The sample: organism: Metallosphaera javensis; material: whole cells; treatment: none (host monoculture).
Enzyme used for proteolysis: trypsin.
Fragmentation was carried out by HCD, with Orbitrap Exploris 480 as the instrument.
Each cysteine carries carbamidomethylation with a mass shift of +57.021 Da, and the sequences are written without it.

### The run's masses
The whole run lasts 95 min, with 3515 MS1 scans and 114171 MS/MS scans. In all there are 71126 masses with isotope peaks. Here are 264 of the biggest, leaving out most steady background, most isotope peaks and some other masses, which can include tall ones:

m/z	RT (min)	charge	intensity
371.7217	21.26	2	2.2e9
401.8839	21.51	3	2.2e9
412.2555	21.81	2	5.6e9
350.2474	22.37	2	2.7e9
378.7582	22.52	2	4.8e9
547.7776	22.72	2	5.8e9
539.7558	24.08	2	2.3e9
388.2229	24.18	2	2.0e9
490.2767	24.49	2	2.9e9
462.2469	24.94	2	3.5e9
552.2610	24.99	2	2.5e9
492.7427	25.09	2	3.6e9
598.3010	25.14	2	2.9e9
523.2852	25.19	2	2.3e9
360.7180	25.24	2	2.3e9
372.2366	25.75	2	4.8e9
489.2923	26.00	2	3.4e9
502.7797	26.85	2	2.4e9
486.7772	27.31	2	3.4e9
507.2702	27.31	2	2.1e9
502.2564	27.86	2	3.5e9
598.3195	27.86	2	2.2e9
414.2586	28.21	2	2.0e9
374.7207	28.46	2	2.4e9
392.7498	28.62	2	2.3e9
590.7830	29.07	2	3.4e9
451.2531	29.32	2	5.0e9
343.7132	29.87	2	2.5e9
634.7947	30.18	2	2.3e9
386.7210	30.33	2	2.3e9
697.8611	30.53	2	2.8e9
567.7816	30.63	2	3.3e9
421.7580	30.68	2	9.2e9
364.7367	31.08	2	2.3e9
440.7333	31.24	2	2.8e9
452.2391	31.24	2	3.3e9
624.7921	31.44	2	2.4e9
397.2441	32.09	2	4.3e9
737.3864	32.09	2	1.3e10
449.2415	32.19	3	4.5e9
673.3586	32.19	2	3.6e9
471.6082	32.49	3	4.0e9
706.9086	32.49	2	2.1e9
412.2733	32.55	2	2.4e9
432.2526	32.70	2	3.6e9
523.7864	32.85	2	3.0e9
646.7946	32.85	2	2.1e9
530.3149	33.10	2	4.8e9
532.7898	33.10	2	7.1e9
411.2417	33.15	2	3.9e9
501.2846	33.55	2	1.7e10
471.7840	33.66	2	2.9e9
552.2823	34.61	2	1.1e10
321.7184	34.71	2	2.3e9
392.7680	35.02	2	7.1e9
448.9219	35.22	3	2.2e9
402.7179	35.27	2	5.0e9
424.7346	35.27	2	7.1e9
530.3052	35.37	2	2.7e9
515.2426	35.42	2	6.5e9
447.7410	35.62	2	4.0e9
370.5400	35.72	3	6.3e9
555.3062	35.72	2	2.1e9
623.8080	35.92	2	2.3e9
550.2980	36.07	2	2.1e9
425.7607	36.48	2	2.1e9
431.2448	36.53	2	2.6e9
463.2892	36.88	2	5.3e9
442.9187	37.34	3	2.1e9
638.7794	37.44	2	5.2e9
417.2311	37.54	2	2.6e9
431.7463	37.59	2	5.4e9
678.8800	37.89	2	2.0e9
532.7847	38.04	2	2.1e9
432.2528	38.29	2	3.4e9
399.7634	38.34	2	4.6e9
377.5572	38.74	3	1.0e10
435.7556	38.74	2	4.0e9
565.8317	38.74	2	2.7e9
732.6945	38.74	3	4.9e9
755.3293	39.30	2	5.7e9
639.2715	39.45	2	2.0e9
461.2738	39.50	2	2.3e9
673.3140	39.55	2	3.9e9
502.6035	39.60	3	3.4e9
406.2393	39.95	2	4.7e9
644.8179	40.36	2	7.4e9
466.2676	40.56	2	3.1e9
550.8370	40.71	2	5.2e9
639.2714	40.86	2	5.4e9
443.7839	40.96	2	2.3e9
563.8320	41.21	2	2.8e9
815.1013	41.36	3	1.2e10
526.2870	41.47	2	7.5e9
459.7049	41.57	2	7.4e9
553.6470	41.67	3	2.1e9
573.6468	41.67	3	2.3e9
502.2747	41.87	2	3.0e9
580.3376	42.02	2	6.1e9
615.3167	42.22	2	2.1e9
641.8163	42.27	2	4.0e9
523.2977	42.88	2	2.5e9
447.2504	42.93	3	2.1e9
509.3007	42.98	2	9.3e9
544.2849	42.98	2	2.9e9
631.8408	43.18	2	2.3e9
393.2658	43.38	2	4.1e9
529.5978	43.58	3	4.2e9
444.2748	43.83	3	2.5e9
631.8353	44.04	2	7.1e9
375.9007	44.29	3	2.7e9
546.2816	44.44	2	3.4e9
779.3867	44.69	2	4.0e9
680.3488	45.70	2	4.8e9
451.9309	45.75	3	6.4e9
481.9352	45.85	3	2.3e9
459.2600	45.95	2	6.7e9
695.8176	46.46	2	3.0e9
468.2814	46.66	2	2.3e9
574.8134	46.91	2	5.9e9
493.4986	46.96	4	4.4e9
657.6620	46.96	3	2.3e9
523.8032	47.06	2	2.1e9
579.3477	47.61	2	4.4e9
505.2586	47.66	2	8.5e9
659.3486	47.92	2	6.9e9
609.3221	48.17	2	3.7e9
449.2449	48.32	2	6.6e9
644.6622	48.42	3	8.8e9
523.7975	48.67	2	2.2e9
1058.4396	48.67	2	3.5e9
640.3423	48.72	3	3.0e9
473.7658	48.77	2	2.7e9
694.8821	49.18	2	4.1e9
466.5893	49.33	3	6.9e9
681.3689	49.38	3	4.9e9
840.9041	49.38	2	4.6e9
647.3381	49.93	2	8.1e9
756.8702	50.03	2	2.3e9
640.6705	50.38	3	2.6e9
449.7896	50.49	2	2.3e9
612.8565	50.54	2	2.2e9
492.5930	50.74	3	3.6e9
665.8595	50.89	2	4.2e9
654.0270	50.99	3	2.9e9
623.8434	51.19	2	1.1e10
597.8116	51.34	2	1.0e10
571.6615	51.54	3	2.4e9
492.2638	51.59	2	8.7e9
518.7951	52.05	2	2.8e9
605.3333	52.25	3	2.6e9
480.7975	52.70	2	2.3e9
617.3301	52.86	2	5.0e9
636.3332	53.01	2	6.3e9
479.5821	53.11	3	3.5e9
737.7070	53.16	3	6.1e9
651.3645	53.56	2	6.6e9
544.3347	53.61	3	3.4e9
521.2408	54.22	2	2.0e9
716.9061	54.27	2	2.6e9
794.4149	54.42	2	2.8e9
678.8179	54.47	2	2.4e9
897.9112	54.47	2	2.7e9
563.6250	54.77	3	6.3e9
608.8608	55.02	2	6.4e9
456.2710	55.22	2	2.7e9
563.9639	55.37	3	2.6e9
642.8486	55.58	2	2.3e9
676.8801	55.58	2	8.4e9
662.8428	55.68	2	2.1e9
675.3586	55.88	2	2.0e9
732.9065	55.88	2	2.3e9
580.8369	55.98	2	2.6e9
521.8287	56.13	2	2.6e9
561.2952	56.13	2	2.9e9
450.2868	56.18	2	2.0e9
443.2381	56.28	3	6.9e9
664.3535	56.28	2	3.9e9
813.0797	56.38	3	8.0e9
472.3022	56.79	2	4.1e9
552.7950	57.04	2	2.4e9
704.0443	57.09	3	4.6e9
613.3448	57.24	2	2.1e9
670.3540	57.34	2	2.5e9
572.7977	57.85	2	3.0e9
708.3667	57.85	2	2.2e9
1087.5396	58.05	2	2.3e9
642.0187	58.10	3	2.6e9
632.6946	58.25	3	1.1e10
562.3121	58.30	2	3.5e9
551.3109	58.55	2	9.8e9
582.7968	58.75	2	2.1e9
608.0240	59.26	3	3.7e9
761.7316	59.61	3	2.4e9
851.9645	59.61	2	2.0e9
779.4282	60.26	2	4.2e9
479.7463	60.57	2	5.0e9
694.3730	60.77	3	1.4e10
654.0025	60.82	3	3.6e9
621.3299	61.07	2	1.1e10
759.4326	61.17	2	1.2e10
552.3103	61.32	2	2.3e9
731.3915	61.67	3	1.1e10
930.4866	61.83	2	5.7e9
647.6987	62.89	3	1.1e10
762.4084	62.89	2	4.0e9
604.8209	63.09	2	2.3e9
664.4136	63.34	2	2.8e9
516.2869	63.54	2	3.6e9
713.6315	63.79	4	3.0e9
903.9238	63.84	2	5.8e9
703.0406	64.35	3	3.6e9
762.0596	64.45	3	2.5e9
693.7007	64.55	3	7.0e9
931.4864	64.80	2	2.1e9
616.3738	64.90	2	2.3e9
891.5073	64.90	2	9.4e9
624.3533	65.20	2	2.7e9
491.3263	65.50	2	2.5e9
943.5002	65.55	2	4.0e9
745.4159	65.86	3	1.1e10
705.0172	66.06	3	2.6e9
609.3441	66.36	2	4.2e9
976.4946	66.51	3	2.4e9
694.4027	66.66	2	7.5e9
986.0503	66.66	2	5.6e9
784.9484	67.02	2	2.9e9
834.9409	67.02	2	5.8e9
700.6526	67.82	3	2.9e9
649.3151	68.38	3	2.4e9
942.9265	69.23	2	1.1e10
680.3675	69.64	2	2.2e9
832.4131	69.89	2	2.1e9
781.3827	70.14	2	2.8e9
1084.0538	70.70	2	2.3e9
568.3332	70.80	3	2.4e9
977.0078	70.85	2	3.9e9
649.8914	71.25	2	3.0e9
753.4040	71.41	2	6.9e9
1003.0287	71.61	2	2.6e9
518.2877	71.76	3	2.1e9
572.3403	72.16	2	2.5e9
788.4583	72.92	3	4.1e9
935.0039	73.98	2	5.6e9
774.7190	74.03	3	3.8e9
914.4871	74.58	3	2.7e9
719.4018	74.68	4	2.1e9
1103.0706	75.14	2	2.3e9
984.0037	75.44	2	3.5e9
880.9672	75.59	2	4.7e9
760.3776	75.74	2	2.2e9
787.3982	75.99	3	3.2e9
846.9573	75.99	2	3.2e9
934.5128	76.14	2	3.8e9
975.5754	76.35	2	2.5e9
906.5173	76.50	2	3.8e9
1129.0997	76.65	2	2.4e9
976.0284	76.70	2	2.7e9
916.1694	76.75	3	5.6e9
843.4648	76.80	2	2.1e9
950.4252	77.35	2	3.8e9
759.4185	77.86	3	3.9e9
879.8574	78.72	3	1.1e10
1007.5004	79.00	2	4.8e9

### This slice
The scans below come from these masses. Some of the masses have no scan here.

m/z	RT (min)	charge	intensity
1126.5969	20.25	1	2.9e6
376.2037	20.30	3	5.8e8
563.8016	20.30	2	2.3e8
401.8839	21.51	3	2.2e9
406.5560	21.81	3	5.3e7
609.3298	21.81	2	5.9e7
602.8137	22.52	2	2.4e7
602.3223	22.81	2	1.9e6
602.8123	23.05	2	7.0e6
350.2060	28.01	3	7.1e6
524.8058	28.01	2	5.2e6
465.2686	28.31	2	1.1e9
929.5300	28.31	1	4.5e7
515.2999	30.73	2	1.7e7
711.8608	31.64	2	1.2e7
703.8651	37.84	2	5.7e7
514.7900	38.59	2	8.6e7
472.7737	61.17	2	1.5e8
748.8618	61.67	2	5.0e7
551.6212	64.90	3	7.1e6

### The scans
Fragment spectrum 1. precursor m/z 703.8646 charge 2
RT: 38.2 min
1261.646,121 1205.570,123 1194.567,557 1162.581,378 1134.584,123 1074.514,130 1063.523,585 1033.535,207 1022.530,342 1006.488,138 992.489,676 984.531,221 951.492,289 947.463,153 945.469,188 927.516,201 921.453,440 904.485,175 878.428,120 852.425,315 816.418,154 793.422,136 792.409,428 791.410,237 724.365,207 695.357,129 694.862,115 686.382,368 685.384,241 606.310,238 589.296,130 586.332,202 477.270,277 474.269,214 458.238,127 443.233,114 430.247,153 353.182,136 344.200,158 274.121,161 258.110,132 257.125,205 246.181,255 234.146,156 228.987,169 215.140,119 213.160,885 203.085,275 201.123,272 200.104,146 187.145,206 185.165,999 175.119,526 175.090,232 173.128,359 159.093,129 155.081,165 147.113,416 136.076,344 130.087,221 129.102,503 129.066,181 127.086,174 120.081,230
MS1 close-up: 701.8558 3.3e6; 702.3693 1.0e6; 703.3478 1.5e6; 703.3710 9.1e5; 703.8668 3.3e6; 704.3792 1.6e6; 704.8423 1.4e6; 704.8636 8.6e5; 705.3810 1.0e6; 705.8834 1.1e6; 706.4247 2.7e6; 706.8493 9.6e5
ID: VLMAAESVESGVSK (99%)
Marked peaks: 147.113 is y(1); 234.146 is y(2); 477.270 is y(5); 606.310 is y(6); 792.409 is y(8); 921.453 is y(9); 992.489 is y(10); 1063.523 is y(11); 1194.567 is y(12); 213.160 is b(2); 344.200 is b(3); 1074.514 is b(11); 129.102 is y(1)-H2O; 130.087 is y(1)-NH3; 185.165 is a(2); 694.862 is precursor-H2O 2+; 695.357 is precursor-NH3 2+; 274.121 is internal MAA

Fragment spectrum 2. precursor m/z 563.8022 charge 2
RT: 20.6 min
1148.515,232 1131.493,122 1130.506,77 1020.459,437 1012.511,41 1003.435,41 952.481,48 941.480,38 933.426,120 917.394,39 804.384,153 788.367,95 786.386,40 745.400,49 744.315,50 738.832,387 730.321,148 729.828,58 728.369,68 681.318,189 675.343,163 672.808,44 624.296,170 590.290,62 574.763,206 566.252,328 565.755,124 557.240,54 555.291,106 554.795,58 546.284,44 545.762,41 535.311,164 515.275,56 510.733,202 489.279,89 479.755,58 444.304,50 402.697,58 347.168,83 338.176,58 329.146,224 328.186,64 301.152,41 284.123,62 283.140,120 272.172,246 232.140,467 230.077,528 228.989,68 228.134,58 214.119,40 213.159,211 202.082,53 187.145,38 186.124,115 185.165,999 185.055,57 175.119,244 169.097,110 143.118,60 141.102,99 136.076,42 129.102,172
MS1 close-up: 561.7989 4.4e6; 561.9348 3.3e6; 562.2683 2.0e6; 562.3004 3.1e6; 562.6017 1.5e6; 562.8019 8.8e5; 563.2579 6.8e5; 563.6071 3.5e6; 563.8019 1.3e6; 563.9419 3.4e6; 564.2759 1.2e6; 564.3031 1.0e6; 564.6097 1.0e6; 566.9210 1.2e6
ID: PANVGEDLRR (85%)
Marked peaks: 175.119 is y(1); 444.304 is y(3); 745.400 is y(6); 479.755 is y(8) 2+; 515.275 is y(9) 2+; 169.097 is b(2); 283.140 is b(3); 952.481 is b(9); 728.369 is y(6)-NH3; 941.480 is y(8)-NH3; 1012.511 is y(9)-NH3; 141.102 is a(2); 554.795 is precursor-H2O 2+; 555.291 is precursor-NH3 2+

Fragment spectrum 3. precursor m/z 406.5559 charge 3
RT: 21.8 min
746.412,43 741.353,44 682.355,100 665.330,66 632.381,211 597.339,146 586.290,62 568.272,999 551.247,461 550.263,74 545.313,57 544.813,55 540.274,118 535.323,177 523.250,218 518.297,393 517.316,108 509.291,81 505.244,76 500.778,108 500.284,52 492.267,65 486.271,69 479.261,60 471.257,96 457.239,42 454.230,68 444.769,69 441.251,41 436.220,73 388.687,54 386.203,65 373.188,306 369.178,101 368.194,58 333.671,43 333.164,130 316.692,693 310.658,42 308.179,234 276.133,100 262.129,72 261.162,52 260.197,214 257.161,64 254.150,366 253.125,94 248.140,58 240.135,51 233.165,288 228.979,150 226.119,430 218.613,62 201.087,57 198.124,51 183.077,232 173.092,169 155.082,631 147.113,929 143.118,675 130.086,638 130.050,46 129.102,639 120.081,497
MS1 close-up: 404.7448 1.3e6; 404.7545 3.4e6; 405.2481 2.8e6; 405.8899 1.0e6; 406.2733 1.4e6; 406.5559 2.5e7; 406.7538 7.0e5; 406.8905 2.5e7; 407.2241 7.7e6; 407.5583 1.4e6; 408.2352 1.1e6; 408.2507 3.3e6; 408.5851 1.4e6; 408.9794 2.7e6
ID: EAEK(+14.02)NPQFIK (45%); EAEK(+14.02)NPQFLK (45%)
These differ only by I and L, which have the same mass.
Marked peaks under the best match: 147.113 is y(1); 260.197 is y(2); 535.323 is y(4); 632.381 is y(5); 316.692 is y(5) 2+; 746.412 is y(6); 444.769 is y(7) 2+; 509.291 is y(8) 2+; 544.813 is y(9) 2+; 201.087 is b(2); 586.290 is b(5); 129.102 is y(1)-H2O; 130.086 is y(1)-NH3; 517.316 is y(4)-H2O; 518.297 is y(4)-NH3; 308.179 is y(5)-NH3 2+; 500.284 is y(8)-H2O 2+; 500.778 is y(8)-NH3 2+; 183.077 is b(2)-H2O; 454.230 is b(4)-H2O; 568.272 is b(5)-H2O; 665.330 is b(6)-H2O; 333.164 is b(6)-H2O 2+; 173.092 is a(2); 198.124 is internal PQ-CO; 226.119 is internal PQ; 233.165 is internal FI-CO; 248.140 is internal QF-CO; 257.161 is internal K(+14.02)N; 261.162 is internal FI; 276.133 is internal QF; 368.194 is internal EK(+14.02)N-H2O; 373.188 is internal PQF; 386.203 is internal EK(+14.02)N; 457.239 is internal AEK(+14.02)N; 486.271 is internal PQFI; 120.081 is immonium F; 545.313 is y(9) 2+ iso1

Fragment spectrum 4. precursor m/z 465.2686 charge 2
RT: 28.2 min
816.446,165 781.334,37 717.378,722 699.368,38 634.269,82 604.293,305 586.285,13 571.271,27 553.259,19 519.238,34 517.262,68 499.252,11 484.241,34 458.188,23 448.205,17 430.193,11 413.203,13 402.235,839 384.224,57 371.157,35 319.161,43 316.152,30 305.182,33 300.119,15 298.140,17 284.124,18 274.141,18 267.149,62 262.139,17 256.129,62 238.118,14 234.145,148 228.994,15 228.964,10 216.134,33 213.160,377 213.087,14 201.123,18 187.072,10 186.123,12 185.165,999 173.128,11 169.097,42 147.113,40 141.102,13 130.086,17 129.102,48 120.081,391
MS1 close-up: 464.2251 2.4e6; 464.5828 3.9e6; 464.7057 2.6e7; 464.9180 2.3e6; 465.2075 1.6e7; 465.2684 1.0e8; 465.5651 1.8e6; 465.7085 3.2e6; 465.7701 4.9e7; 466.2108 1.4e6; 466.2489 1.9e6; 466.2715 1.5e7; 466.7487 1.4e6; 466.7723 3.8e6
ID: IVISDPASK (99%)
Marked peaks: 147.113 is y(1); 234.145 is y(2); 305.182 is y(3); 402.235 is y(4); 517.262 is y(5); 604.293 is y(6); 717.378 is y(7); 816.446 is y(8); 213.160 is b(2); 129.102 is y(1)-H2O; 130.086 is y(1)-NH3; 216.134 is y(2)-H2O; 384.224 is y(4)-H2O; 499.252 is y(5)-H2O; 586.285 is y(6)-H2O; 699.368 is y(7)-H2O; 185.165 is a(2); 141.102 is internal PA-CO; 169.097 is internal PA; 173.128 is internal IS-CO; 201.123 is internal IS; 213.087 is internal DP; 238.118 is internal PAS-H2O; 256.129 is internal PAS; 284.124 is internal DPA; 298.140 is internal ISD-H2O; 300.119 is internal SDP; 316.152 is internal ISD; 371.157 is internal SDPA; 413.203 is internal ISDP

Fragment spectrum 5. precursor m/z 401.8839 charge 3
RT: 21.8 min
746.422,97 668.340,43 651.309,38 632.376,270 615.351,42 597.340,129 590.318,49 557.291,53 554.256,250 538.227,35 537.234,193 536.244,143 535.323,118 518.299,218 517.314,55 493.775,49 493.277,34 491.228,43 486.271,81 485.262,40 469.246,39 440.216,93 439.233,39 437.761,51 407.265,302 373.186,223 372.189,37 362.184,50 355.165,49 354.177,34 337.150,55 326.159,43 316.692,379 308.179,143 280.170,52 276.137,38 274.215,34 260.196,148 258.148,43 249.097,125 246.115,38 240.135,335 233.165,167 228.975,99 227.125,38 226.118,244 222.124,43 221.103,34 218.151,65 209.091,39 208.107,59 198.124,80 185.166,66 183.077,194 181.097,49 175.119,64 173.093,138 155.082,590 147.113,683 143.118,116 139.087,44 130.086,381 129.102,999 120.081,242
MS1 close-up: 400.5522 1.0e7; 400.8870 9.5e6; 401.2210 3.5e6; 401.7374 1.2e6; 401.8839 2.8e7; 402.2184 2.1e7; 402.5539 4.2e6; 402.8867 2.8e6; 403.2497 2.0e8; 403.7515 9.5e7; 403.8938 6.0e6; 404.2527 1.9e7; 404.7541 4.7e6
ID: EAEKNPQFIK (50%); EAEKNPQFLK (50%)
These differ only by I and L, which have the same mass.
Marked peaks under the best match: 147.113 is y(1); 260.196 is y(2); 407.265 is y(3); 535.323 is y(4); 632.376 is y(5); 316.692 is y(5) 2+; 746.422 is y(6); 437.761 is y(7) 2+; 129.102 is y(1)-H2O; 130.086 is y(1)-NH3; 517.314 is y(4)-H2O; 518.299 is y(4)-NH3; 615.351 is y(5)-NH3; 308.179 is y(5)-NH3 2+; 493.277 is y(8)-H2O 2+; 493.775 is y(8)-NH3 2+; 183.077 is b(2)-H2O; 440.216 is b(4)-H2O; 221.103 is b(4)-NH3 2+; 554.256 is b(5)-H2O; 651.309 is b(6)-H2O; 326.159 is b(6)-H2O 2+; 173.093 is a(2); 198.124 is internal PQ-CO; 226.118 is internal PQ; 276.137 is internal QF; 354.177 is internal EKN-H2O; 372.189 is internal EKN; 373.186 is internal PQF; 486.271 is internal PQFI; 120.081 is immonium F

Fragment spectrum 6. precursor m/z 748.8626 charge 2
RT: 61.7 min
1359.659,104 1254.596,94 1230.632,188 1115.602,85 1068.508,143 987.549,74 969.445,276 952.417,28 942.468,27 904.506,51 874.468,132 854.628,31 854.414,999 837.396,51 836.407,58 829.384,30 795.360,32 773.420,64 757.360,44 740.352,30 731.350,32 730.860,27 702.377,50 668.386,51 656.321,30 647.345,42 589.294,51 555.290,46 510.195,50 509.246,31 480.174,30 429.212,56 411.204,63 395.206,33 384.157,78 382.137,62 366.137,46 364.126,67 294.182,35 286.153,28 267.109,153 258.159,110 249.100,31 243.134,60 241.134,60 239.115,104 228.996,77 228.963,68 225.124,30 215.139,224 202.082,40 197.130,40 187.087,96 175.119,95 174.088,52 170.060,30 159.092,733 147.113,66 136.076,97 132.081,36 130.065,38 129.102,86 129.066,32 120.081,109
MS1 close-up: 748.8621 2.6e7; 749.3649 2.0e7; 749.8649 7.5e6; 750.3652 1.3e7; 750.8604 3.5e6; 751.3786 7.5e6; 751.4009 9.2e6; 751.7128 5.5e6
ID: HEDQLTALSTPER (90%)
Marked peaks: 175.119 is y(1); 589.294 is y(5); 702.377 is y(6); 773.420 is y(7); 874.468 is y(8); 987.549 is y(9); 1115.602 is y(10); 1230.632 is y(11); 1359.659 is y(12); 267.109 is b(2); 382.137 is b(3); 510.195 is b(4); 795.360 is b(7); 286.153 is y(2)-H2O; 249.100 is b(2)-H2O; 364.126 is b(3)-H2O; 239.115 is a(2); 740.352 is precursor-NH3 2+

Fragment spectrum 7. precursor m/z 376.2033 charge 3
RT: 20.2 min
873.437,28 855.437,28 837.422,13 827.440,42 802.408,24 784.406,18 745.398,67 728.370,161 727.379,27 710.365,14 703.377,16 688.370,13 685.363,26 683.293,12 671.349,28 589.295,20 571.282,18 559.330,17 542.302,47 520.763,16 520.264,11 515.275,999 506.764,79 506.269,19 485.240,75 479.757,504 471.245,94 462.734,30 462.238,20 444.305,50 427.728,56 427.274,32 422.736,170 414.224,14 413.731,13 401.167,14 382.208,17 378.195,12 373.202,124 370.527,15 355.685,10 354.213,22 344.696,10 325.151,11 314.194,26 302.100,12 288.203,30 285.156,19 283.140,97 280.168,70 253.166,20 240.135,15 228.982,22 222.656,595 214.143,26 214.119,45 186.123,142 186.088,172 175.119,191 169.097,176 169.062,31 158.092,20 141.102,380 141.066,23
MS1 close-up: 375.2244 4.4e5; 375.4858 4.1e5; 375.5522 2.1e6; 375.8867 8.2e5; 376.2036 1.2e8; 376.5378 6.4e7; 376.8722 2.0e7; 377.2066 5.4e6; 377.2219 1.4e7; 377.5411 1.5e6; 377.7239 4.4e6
Same neutral mass as scan 2, in a different charge state and at about the same time. The peaks in common include scan 2's b(2), b(3), y(1), y(3), y(6), y(8) 2+ and y(9) 2+.
ID: PANVGEDLRR (99%)
Marked peaks: 175.119 is y(1); 444.305 is y(3); 222.656 is y(3) 2+; 559.330 is y(4); 280.168 is y(4) 2+; 688.370 is y(5); 745.398 is y(6); 373.202 is y(6) 2+; 422.736 is y(7) 2+; 479.757 is y(8) 2+; 515.275 is y(9) 2+; 169.097 is b(2); 283.140 is b(3); 382.208 is b(4); 683.293 is b(7); 158.092 is y(1)-NH3; 314.194 is y(2)-NH3; 427.274 is y(3)-NH3; 214.143 is y(3)-NH3 2+; 542.302 is y(4)-NH3; 671.349 is y(5)-NH3; 727.379 is y(6)-H2O; 728.370 is y(6)-NH3; 827.440 is y(7)-NH3; 413.731 is y(7)-H2O 2+; 414.224 is y(7)-NH3 2+; 471.245 is y(8)-NH3 2+; 506.269 is y(9)-H2O 2+; 506.764 is y(9)-NH3 2+; 141.102 is a(2); 354.213 is a(4); 370.527 is precursor-NH3 3+; 186.088 is internal AN; 186.123 is internal NV-CO; 214.119 is internal NV; 285.156 is internal ANV; 302.100 is internal GED; 401.167 is internal VGED

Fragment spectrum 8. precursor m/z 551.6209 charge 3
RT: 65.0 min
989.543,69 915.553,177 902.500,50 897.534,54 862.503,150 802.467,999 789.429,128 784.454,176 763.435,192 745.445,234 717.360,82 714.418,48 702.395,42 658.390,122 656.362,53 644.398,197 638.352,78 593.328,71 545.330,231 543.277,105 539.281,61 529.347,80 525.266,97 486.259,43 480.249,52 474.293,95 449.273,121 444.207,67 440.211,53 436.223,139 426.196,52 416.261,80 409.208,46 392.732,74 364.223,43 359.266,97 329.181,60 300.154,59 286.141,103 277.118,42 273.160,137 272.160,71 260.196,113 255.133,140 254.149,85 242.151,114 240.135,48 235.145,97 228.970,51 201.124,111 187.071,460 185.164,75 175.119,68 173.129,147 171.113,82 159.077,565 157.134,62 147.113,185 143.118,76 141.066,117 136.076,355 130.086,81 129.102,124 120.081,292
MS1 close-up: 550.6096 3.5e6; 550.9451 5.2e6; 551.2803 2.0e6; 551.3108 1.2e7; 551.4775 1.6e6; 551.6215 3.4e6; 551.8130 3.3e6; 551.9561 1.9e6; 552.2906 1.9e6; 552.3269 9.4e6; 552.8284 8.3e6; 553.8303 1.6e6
ID: KITMQDFMEIIQR (90%)
Marked peaks: 175.119 is y(1); 416.261 is y(3); 529.347 is y(4); 658.390 is y(5); 789.429 is y(6); 717.360 is b(6); 120.081 is immonium F
Probable second peptide in the scan: DALGTVADVIK/2 at m/z 551.31, with 147.113 is y(1); 187.071 is b(2); 260.196 is y(2); 300.154 is b(3); 359.266 is y(3); 474.293 is y(4); 545.330 is y(5); 644.398 is y(6); 745.445 is y(7); 802.467 is y(8); 915.553 is y(9)

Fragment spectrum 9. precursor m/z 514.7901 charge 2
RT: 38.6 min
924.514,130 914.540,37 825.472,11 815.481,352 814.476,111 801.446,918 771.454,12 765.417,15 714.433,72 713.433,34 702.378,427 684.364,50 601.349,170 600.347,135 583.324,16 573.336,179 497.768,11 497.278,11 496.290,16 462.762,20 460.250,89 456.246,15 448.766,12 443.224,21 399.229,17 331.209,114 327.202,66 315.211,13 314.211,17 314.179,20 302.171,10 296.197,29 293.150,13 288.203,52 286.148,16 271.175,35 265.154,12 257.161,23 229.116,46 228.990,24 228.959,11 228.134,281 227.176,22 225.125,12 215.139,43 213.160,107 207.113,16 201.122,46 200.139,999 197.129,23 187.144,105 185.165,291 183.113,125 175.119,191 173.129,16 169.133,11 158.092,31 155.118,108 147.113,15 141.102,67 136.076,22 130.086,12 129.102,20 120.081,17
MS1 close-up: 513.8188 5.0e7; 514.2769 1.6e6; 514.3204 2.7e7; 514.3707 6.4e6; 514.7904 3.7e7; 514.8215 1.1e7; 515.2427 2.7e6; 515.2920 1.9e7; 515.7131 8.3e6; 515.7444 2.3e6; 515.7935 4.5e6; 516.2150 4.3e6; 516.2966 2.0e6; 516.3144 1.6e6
ID: none found

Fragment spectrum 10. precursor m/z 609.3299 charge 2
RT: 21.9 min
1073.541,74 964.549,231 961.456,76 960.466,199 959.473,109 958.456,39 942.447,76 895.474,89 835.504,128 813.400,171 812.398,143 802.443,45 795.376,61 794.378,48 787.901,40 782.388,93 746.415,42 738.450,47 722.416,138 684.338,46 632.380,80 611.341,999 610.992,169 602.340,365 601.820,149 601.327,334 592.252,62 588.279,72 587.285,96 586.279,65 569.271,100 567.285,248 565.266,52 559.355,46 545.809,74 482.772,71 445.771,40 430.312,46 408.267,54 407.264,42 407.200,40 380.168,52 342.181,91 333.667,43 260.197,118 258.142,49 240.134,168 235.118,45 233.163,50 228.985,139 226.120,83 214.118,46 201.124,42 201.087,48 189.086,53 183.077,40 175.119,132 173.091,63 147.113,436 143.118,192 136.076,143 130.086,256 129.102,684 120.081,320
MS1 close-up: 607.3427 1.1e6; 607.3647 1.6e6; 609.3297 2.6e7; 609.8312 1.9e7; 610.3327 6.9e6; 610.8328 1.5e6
ID: EAEK(+14.02)NPQFIK (55%); EAE(+14.02)KNPQFIK (15%); EAE(+14.02)KNPQFLK (15%)
Marked peaks under the best match: 147.113 is y(1); 260.197 is y(2); 407.264 is y(3); 632.380 is y(5); 746.415 is y(6); 201.087 is b(2); 586.279 is b(5); 958.456 is b(8); 129.102 is y(1)-H2O; 130.086 is y(1)-NH3; 183.077 is b(2)-H2O; 794.378 is b(7)-NH3; 173.091 is a(2); 120.081 is immonium F

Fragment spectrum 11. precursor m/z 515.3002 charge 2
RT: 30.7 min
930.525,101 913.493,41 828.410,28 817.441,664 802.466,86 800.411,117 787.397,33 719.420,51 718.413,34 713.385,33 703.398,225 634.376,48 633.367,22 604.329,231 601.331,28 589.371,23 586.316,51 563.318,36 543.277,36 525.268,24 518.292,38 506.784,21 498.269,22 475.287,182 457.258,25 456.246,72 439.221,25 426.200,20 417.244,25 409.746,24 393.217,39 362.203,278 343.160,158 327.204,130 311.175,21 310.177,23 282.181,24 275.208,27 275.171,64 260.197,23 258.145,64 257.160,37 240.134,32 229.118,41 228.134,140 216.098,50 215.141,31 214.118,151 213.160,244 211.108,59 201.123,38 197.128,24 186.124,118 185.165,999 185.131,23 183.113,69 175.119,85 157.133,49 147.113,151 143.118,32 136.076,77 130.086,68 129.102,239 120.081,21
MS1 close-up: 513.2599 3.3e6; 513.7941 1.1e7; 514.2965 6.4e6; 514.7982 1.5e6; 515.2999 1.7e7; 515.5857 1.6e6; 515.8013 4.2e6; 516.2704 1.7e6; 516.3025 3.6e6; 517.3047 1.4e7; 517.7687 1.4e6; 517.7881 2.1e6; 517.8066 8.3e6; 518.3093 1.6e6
ID: VINVEISQK (99%)
Marked peaks: 147.113 is y(1); 275.171 is y(2); 362.203 is y(3); 475.287 is y(4); 604.329 is y(5); 703.398 is y(6); 817.441 is y(7); 930.525 is y(8); 213.160 is b(2); 327.204 is b(3); 129.102 is y(1)-H2O; 130.086 is y(1)-NH3; 257.160 is y(2)-H2O; 258.145 is y(2)-NH3; 586.316 is y(5)-H2O; 800.411 is y(7)-NH3; 913.493 is y(8)-NH3; 457.258 is y(8)-NH3 2+; 310.177 is b(3)-NH3; 185.165 is a(2); 506.784 is precursor-NH3 2+; 183.113 is internal IS-H2O; 186.124 is internal NV-CO; 201.123 is internal IS; 211.108 is internal VE-H2O; 214.118 is internal NV; 216.098 is internal SQ; 228.134 is internal IN; 229.118 is internal VE; 343.160 is internal NVE; 456.246 is internal INVE

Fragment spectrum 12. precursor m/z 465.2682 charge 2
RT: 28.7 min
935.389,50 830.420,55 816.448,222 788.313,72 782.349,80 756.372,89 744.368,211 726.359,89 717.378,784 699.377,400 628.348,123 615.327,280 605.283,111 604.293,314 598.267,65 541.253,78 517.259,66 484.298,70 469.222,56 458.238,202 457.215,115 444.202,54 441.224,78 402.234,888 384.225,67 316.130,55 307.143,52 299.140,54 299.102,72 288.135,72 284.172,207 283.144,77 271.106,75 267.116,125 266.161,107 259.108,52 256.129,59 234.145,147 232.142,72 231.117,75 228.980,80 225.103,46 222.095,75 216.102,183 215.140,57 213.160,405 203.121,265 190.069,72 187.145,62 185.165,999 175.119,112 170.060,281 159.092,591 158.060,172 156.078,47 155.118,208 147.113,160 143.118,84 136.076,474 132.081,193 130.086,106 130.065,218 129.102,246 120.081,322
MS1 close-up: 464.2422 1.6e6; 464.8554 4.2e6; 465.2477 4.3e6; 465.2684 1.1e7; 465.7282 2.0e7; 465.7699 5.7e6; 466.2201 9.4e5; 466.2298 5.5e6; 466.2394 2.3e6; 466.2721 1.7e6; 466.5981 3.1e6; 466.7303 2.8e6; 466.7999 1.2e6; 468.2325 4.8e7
Same precursor as scan 4 and at about the same time. Recurring here: that scan's b(2), y(1), y(2), y(4), y(5), y(6), y(7) and y(8).
ID: IVISDPASK (99%)
Marked peaks: 147.113 is y(1); 234.145 is y(2); 402.234 is y(4); 517.259 is y(5); 604.293 is y(6); 717.378 is y(7); 816.448 is y(8); 213.160 is b(2); 129.102 is y(1)-H2O; 130.086 is y(1)-NH3; 384.225 is y(4)-H2O; 185.165 is a(2); 256.129 is internal PAS

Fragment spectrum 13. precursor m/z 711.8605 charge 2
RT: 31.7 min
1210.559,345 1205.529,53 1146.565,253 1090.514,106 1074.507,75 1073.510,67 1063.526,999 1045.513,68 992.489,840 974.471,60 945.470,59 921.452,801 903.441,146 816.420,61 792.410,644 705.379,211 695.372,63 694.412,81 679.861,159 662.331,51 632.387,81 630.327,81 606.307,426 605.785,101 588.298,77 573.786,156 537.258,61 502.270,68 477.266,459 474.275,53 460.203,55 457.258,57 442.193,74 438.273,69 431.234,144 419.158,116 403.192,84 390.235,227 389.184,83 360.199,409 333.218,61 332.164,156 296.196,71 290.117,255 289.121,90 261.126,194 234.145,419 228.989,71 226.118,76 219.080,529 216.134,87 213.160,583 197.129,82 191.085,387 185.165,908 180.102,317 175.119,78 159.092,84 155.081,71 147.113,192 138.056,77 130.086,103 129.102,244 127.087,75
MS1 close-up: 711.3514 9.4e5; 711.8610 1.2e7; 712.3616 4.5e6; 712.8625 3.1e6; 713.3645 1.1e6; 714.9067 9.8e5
Relative to scan 1, the neutral mass is about 15.99 Da heavier. Recurring here: that scan's y(1), y(2), y(5), y(6), y(8), y(9), y(10) and y(11). Shifted by that mass: that scan's b(3) to 360.199, b(11) to 1090.514, y(12) to 1210.559.
ID: VLM(+15.99)AAESVESGVSK (99%)
Marked peaks: 147.113 is y(1); 234.145 is y(2); 390.235 is y(4); 477.266 is y(5); 606.307 is y(6); 705.379 is y(7); 792.410 is y(8); 921.452 is y(9); 992.489 is y(10); 1063.526 is y(11); 1210.559 is y(12); 605.785 is y(12) 2+; 662.331 is y(13) 2+; 213.160 is b(2); 360.199 is b(3); 431.234 is b(4); 502.270 is b(5); 1090.514 is b(11); 129.102 is y(1)-H2O; 130.086 is y(1)-NH3; 216.134 is y(2)-H2O; 588.298 is y(6)-H2O; 903.441 is y(9)-H2O; 974.471 is y(10)-H2O; 1045.513 is y(11)-H2O; 1146.565 is y(12)-CH4SO; 573.786 is y(12)-CH4SO 2+; 630.327 is y(13)-CH4SO 2+; 296.196 is b(3)-CH4SO; 438.273 is b(5)-CH4SO; 185.165 is a(2); 474.275 is a(5); 679.861 is precursor-CH4SO 2+; 191.085 is internal M(+15.99)A-CO; 219.080 is internal M(+15.99)A; 261.126 is internal LM(+15.99); 290.117 is internal M(+15.99)AA; 332.164 is internal LM(+15.99)A; 419.158 is internal M(+15.99)AAE

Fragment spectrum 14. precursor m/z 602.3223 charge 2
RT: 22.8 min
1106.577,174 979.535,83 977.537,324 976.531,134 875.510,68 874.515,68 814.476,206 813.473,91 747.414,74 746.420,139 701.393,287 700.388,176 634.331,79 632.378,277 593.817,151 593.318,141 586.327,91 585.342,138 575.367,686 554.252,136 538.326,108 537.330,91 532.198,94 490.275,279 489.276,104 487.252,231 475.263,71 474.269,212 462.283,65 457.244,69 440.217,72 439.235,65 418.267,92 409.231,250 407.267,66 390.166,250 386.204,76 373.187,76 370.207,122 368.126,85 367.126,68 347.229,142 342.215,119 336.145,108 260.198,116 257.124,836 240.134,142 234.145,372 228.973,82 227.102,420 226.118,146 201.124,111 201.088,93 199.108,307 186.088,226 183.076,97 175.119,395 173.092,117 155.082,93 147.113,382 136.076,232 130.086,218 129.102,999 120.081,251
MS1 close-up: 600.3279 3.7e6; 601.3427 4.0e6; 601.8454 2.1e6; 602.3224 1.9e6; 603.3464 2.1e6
ID: EAEKNPQFIK (50%); EAEKNPQFLK (50%)
These differ only by I and L, which have the same mass.
Marked peaks under the best match: 147.113 is y(1); 260.198 is y(2); 407.267 is y(3); 632.378 is y(5); 746.420 is y(6); 874.515 is y(7); 201.088 is b(2); 129.102 is y(1)-H2O; 130.086 is y(1)-NH3; 183.076 is b(2)-H2O; 440.217 is b(4)-H2O; 554.252 is b(5)-H2O; 173.092 is a(2); 593.318 is precursor-H2O 2+; 120.081 is immonium F; 593.817 is precursor-H2O 2+ iso1

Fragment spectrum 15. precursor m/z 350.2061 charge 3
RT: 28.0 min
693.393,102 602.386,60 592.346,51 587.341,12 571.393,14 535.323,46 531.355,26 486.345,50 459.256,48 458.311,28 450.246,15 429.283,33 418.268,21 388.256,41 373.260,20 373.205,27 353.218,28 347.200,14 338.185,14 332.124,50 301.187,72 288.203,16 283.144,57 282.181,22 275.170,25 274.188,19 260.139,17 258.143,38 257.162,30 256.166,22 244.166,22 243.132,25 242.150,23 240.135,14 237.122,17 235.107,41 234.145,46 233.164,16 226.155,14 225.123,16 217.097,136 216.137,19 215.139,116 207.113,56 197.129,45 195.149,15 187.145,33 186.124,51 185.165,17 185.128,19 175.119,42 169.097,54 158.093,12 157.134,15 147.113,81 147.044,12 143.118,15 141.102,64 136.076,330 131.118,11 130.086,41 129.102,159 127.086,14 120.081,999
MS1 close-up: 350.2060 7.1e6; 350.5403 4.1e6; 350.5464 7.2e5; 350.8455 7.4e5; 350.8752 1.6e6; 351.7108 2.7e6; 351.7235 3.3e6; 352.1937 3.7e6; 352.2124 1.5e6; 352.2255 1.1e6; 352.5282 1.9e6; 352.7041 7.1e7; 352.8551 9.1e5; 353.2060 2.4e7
ID: IELTYKGPK (99%)
Marked peaks: 147.113 is y(1); 244.166 is y(2); 301.187 is y(3); 429.283 is y(4); 592.346 is y(5); 693.393 is y(6); 347.200 is y(6) 2+; 243.132 is b(2); 129.102 is y(1)-H2O; 130.086 is y(1)-NH3; 226.155 is y(2)-H2O; 459.256 is y(8)-H2O 2+; 225.123 is b(2)-H2O; 215.139 is a(2); 136.076 is immonium Y

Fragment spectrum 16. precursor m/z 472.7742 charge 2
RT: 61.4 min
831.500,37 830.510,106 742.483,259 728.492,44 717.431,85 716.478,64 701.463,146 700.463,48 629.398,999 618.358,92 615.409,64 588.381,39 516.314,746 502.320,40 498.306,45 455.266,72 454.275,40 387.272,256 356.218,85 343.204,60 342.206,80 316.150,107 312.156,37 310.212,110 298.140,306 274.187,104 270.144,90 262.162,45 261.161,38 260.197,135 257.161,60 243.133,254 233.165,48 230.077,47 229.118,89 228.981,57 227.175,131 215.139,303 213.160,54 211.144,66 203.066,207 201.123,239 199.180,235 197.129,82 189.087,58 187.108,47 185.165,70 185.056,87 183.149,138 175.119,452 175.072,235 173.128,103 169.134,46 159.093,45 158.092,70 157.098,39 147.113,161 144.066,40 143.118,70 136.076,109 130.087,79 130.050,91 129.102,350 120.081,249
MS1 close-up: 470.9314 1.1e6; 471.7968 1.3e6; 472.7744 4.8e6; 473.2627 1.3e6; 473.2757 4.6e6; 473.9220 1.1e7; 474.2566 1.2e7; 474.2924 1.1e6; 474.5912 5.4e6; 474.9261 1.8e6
ID: DSLLELVR (95%)
Marked peaks: 175.119 is y(1); 274.187 is y(2); 387.272 is y(3); 516.314 is y(4); 629.398 is y(5); 742.483 is y(6); 203.066 is b(2); 316.150 is b(3); 158.092 is y(1)-NH3; 257.161 is y(2)-NH3; 498.306 is y(4)-H2O; 185.056 is b(2)-H2O; 298.140 is b(3)-H2O; 175.072 is a(2); 173.128 is internal SL-CO; 185.165 is internal LV-CO; 199.180 is internal LL-CO; 201.123 is internal SL; 213.160 is internal LV; 215.139 is internal LE-CO; 227.175 is internal LL; 243.133 is internal LE; 356.218 is internal LLE

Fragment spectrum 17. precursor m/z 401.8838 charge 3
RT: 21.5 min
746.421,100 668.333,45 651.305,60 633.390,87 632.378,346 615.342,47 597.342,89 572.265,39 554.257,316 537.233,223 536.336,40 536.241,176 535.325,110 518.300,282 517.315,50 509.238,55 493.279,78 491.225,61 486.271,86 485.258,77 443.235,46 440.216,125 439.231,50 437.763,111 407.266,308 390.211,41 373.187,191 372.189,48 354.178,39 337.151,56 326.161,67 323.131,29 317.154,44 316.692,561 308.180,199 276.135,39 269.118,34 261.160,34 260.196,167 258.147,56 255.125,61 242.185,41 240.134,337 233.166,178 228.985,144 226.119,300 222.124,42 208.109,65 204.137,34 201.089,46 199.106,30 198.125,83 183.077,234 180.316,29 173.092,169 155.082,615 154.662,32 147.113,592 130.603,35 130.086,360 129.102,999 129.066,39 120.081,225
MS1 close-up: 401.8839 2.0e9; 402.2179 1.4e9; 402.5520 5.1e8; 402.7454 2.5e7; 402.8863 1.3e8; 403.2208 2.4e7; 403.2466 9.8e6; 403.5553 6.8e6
ID: EAEKNPQFIK (50%); EAEKNPQFLK (50%)
These differ only by I and L, which have the same mass.
Marked peaks under the best match: 147.113 is y(1); 260.196 is y(2); 130.603 is y(2) 2+; 407.266 is y(3); 204.137 is y(3) 2+; 535.325 is y(4); 632.378 is y(5); 316.692 is y(5) 2+; 746.421 is y(6); 437.763 is y(7) 2+; 201.089 is b(2); 572.265 is b(5); 129.102 is y(1)-H2O; 130.086 is y(1)-NH3; 242.185 is y(2)-H2O; 517.315 is y(4)-H2O; 518.300 is y(4)-NH3; 615.342 is y(5)-NH3; 308.180 is y(5)-NH3 2+; 493.279 is y(8)-H2O 2+; 183.077 is b(2)-H2O; 440.216 is b(4)-H2O; 554.257 is b(5)-H2O; 651.305 is b(6)-H2O; 326.161 is b(6)-H2O 2+; 173.092 is a(2); 198.125 is internal PQ-CO; 226.119 is internal PQ; 233.166 is internal FI-CO; 240.134 is internal EK-H2O; 258.147 is internal EK; 261.160 is internal FI; 276.135 is internal QF; 354.178 is internal EKN-H2O; 372.189 is internal EKN; 373.187 is internal PQF; 486.271 is internal PQFI; 120.081 is immonium F

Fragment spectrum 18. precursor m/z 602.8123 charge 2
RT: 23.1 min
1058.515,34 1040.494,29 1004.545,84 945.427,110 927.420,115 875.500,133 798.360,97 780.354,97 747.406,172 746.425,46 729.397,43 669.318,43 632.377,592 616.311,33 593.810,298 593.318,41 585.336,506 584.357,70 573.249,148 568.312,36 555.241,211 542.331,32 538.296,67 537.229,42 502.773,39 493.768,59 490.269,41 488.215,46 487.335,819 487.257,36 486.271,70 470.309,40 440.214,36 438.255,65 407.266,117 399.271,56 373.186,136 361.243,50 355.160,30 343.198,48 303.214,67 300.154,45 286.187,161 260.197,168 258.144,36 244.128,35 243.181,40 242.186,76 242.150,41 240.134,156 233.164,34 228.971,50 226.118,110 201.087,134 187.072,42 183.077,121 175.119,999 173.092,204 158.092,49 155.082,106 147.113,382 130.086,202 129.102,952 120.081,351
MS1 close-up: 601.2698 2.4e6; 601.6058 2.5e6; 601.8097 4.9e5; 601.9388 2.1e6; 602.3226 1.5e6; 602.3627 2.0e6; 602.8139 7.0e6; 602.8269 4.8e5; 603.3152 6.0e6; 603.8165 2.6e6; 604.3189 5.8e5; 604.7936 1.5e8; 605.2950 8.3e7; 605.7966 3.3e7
ID: EAEKN(+0.98)PQFIK (50%); EAEKN(+0.98)PQFLK (50%)
These differ only by I and L, which have the same mass.
Marked peaks under the best match: 147.113 is y(1); 260.197 is y(2); 407.266 is y(3); 632.377 is y(5); 747.406 is y(6); 875.500 is y(7); 438.255 is y(7) 2+; 1004.545 is y(8); 502.773 is y(8) 2+; 538.296 is y(9) 2+; 201.087 is b(2); 573.249 is b(5); 798.360 is b(7); 945.427 is b(8); 1058.515 is b(9); 129.102 is y(1)-H2O; 130.086 is y(1)-NH3; 242.186 is y(2)-H2O; 493.768 is y(8)-H2O 2+; 183.077 is b(2)-H2O; 440.214 is b(4)-H2O; 555.241 is b(5)-H2O; 780.354 is b(7)-H2O; 927.420 is b(8)-H2O; 1040.494 is b(9)-H2O; 173.092 is a(2); 593.810 is precursor-H2O 2+; 226.118 is internal PQ; 240.134 is internal EK-H2O; 244.128 is internal KN(+0.98); 258.144 is internal EK; 373.186 is internal PQF; 486.271 is internal PQFI; 488.215 is internal N(+0.98)PQF; 120.081 is immonium F

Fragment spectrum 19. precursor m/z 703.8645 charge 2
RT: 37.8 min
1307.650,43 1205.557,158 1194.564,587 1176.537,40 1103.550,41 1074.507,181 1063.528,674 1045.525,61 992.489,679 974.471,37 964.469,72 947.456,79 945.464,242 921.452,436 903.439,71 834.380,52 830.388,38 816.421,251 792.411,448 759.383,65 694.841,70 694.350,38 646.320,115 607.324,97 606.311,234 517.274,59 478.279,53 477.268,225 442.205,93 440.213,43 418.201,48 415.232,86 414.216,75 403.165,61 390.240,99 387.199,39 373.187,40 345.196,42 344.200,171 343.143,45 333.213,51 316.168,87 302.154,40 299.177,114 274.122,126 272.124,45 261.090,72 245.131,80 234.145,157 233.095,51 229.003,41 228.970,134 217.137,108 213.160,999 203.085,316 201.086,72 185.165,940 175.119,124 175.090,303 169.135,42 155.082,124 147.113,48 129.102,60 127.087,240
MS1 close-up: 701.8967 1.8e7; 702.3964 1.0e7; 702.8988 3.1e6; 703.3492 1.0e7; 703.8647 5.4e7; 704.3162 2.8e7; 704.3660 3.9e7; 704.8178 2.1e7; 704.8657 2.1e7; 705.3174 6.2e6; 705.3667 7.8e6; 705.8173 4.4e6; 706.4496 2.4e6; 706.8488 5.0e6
The same precursor as scan 1 and at about the same time. The peaks in common include scan 1's y(2), y(5), y(6), y(8), y(9), y(10), y(11) and y(12).
ID: VLMAAESVESGVSK (99%)
Marked peaks: 147.113 is y(1); 234.145 is y(2); 333.213 is y(3); 390.240 is y(4); 477.268 is y(5); 606.311 is y(6); 792.411 is y(8); 921.452 is y(9); 992.489 is y(10); 1063.528 is y(11); 1194.564 is y(12); 1307.650 is y(13); 213.160 is b(2); 344.200 is b(3); 415.232 is b(4); 1074.507 is b(11); 129.102 is y(1)-H2O; 903.439 is y(9)-H2O; 974.471 is y(10)-H2O; 1045.525 is y(11)-H2O; 185.165 is a(2); 175.090 is internal MA-CO; 201.086 is internal AE; 203.085 is internal MA; 217.137 is internal LM-CO; 245.131 is internal LM; 272.124 is internal AAE; 274.122 is internal MAA; 316.168 is internal LMA; 403.165 is internal MAAE

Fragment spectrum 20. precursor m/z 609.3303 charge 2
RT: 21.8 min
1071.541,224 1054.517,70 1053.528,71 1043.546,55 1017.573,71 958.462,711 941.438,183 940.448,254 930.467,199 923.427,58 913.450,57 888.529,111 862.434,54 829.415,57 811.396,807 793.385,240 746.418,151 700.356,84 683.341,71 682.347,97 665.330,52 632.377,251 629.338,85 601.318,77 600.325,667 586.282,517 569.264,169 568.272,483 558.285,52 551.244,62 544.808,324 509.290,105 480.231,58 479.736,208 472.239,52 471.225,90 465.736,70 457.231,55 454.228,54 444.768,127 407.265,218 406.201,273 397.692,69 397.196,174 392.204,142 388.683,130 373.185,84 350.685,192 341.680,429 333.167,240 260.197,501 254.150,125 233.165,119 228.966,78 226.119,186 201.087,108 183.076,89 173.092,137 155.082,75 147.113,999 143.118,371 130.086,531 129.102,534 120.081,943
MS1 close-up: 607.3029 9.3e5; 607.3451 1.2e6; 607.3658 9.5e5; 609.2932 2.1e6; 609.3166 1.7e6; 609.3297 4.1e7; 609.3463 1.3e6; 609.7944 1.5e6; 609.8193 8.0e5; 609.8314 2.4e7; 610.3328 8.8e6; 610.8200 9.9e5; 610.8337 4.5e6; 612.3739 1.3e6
ID: EAEK(+14.02)NPQFIK (45%); EAEK(+14.02)NPQFLK (45%)
These differ only by I and L, which have the same mass.
Marked peaks under the best match: 147.113 is y(1); 260.197 is y(2); 407.265 is y(3); 632.377 is y(5); 746.418 is y(6); 888.529 is y(7); 444.768 is y(7) 2+; 1017.573 is y(8); 509.290 is y(8) 2+; 544.808 is y(9) 2+; 201.087 is b(2); 472.239 is b(4); 586.282 is b(5); 683.341 is b(6); 811.396 is b(7); 406.201 is b(7) 2+; 958.462 is b(8); 479.736 is b(8) 2+; 1071.541 is b(9); 129.102 is y(1)-H2O; 130.086 is y(1)-NH3; 183.076 is b(2)-H2O; 454.228 is b(4)-H2O; 568.272 is b(5)-H2O; 665.330 is b(6)-H2O; 333.167 is b(6)-H2O 2+; 793.385 is b(7)-H2O; 397.196 is b(7)-H2O 2+; 940.448 is b(8)-H2O; 941.438 is b(8)-NH3; 471.225 is b(8)-NH3 2+; 1053.528 is b(9)-H2O; 1054.517 is b(9)-NH3; 173.092 is a(2); 558.285 is a(5); 930.467 is a(8); 1043.546 is a(9); 600.325 is precursor-H2O 2+; 226.119 is internal PQ; 373.185 is internal PQF; 120.081 is immonium F

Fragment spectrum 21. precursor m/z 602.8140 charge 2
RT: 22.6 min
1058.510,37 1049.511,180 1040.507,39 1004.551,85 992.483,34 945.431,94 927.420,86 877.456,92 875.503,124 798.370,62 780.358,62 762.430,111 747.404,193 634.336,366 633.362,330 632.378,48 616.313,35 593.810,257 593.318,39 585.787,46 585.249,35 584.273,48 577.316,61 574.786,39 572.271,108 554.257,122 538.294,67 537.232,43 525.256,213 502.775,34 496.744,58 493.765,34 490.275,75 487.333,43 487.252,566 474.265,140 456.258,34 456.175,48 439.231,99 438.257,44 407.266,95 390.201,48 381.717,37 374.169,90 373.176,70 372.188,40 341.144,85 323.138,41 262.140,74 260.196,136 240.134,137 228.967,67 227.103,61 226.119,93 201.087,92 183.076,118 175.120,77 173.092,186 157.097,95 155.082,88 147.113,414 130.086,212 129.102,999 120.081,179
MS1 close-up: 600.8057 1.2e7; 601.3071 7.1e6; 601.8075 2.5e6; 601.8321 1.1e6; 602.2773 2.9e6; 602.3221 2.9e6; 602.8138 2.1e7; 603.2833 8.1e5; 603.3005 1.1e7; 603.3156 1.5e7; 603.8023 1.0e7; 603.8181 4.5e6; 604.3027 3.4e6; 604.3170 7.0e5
ID: EAEKNPQ(+0.98)FIK (50%); EAEKNPQ(+0.98)FLK (50%)
These differ only by I and L, which have the same mass.
Marked peaks under the best match: 147.113 is y(1); 260.196 is y(2); 407.266 is y(3); 633.362 is y(5); 747.404 is y(6); 875.503 is y(7); 438.257 is y(7) 2+; 1004.551 is y(8); 502.775 is y(8) 2+; 538.294 is y(9) 2+; 201.087 is b(2); 572.271 is b(5); 798.370 is b(7); 945.431 is b(8); 1058.510 is b(9); 129.102 is y(1)-H2O; 130.086 is y(1)-NH3; 493.765 is y(8)-H2O 2+; 183.076 is b(2)-H2O; 554.257 is b(5)-H2O; 780.358 is b(7)-H2O; 927.420 is b(8)-H2O; 1040.507 is b(9)-H2O; 173.092 is a(2); 593.810 is precursor-H2O 2+; 227.103 is internal PQ(+0.98); 341.144 is internal NPQ(+0.98); 372.188 is internal EKN; 390.201 is internal Q(+0.98)FI; 120.081 is immonium F

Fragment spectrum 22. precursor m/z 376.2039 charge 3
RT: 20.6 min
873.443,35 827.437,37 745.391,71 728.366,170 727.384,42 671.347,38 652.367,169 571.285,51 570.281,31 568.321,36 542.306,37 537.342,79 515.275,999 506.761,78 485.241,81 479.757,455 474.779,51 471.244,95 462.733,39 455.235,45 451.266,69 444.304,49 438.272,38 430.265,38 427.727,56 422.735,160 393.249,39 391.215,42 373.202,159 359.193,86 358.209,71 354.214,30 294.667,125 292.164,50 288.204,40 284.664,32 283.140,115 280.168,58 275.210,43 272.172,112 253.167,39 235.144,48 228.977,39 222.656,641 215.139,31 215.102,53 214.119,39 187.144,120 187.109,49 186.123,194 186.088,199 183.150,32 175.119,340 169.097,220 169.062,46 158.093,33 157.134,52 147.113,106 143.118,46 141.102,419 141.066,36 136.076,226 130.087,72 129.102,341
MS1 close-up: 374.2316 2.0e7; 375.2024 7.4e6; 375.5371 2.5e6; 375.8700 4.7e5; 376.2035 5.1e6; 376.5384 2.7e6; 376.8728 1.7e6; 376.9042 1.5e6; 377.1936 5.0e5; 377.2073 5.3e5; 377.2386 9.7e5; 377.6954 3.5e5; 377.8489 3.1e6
The same neutral mass as scan 2, at another charge and at about the same time. Recurring here: scan 2's b(2), b(3), y(1), y(3), y(6), y(8) 2+ and y(9) 2+.
ID: PANVGEDLRR (99%)
Marked peaks: 175.119 is y(1); 444.304 is y(3); 222.656 is y(3) 2+; 280.168 is y(4) 2+; 745.391 is y(6); 373.202 is y(6) 2+; 422.735 is y(7) 2+; 479.757 is y(8) 2+; 515.275 is y(9) 2+; 169.097 is b(2); 283.140 is b(3); 158.093 is y(1)-NH3; 542.306 is y(4)-NH3; 671.347 is y(5)-NH3; 727.384 is y(6)-H2O; 728.366 is y(6)-NH3; 827.437 is y(7)-NH3; 471.244 is y(8)-NH3 2+; 506.761 is y(9)-NH3 2+; 141.102 is a(2); 186.088 is internal AN; 186.123 is internal NV-CO; 214.119 is internal NV

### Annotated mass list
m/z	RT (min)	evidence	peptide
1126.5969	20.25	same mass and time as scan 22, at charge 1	PANVGEDLRR
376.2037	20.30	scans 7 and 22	PANVGEDLRR
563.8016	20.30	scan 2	PANVGEDLRR
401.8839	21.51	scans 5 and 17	EAEKNPQFIK (I or L uncertain)
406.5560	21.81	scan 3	EAEK(+14.02)NPQFIK (I or L uncertain)
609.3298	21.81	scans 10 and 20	EAEK(+14.02)NPQFIK (site uncertain)
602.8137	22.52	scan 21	EAEKNPQ(+0.98)FIK (I or L uncertain)
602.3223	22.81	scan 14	EAEKNPQFIK (I or L uncertain)
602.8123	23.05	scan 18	EAEKN(+0.98)PQFIK (I or L uncertain)
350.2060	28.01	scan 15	IELTYKGPK
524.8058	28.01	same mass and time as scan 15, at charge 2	IELTYKGPK
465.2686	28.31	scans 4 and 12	IVISDPASK
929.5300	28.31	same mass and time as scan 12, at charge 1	IVISDPASK
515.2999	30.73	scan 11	VINVEISQK
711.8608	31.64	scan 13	VLM(+15.99)AAESVESGVSK
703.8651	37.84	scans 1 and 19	VLMAAESVESGVSK
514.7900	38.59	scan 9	unassigned
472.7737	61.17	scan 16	DSLLELVR
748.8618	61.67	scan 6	HEDQLTALSTPER
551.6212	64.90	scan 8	KITMQDFMEIIQR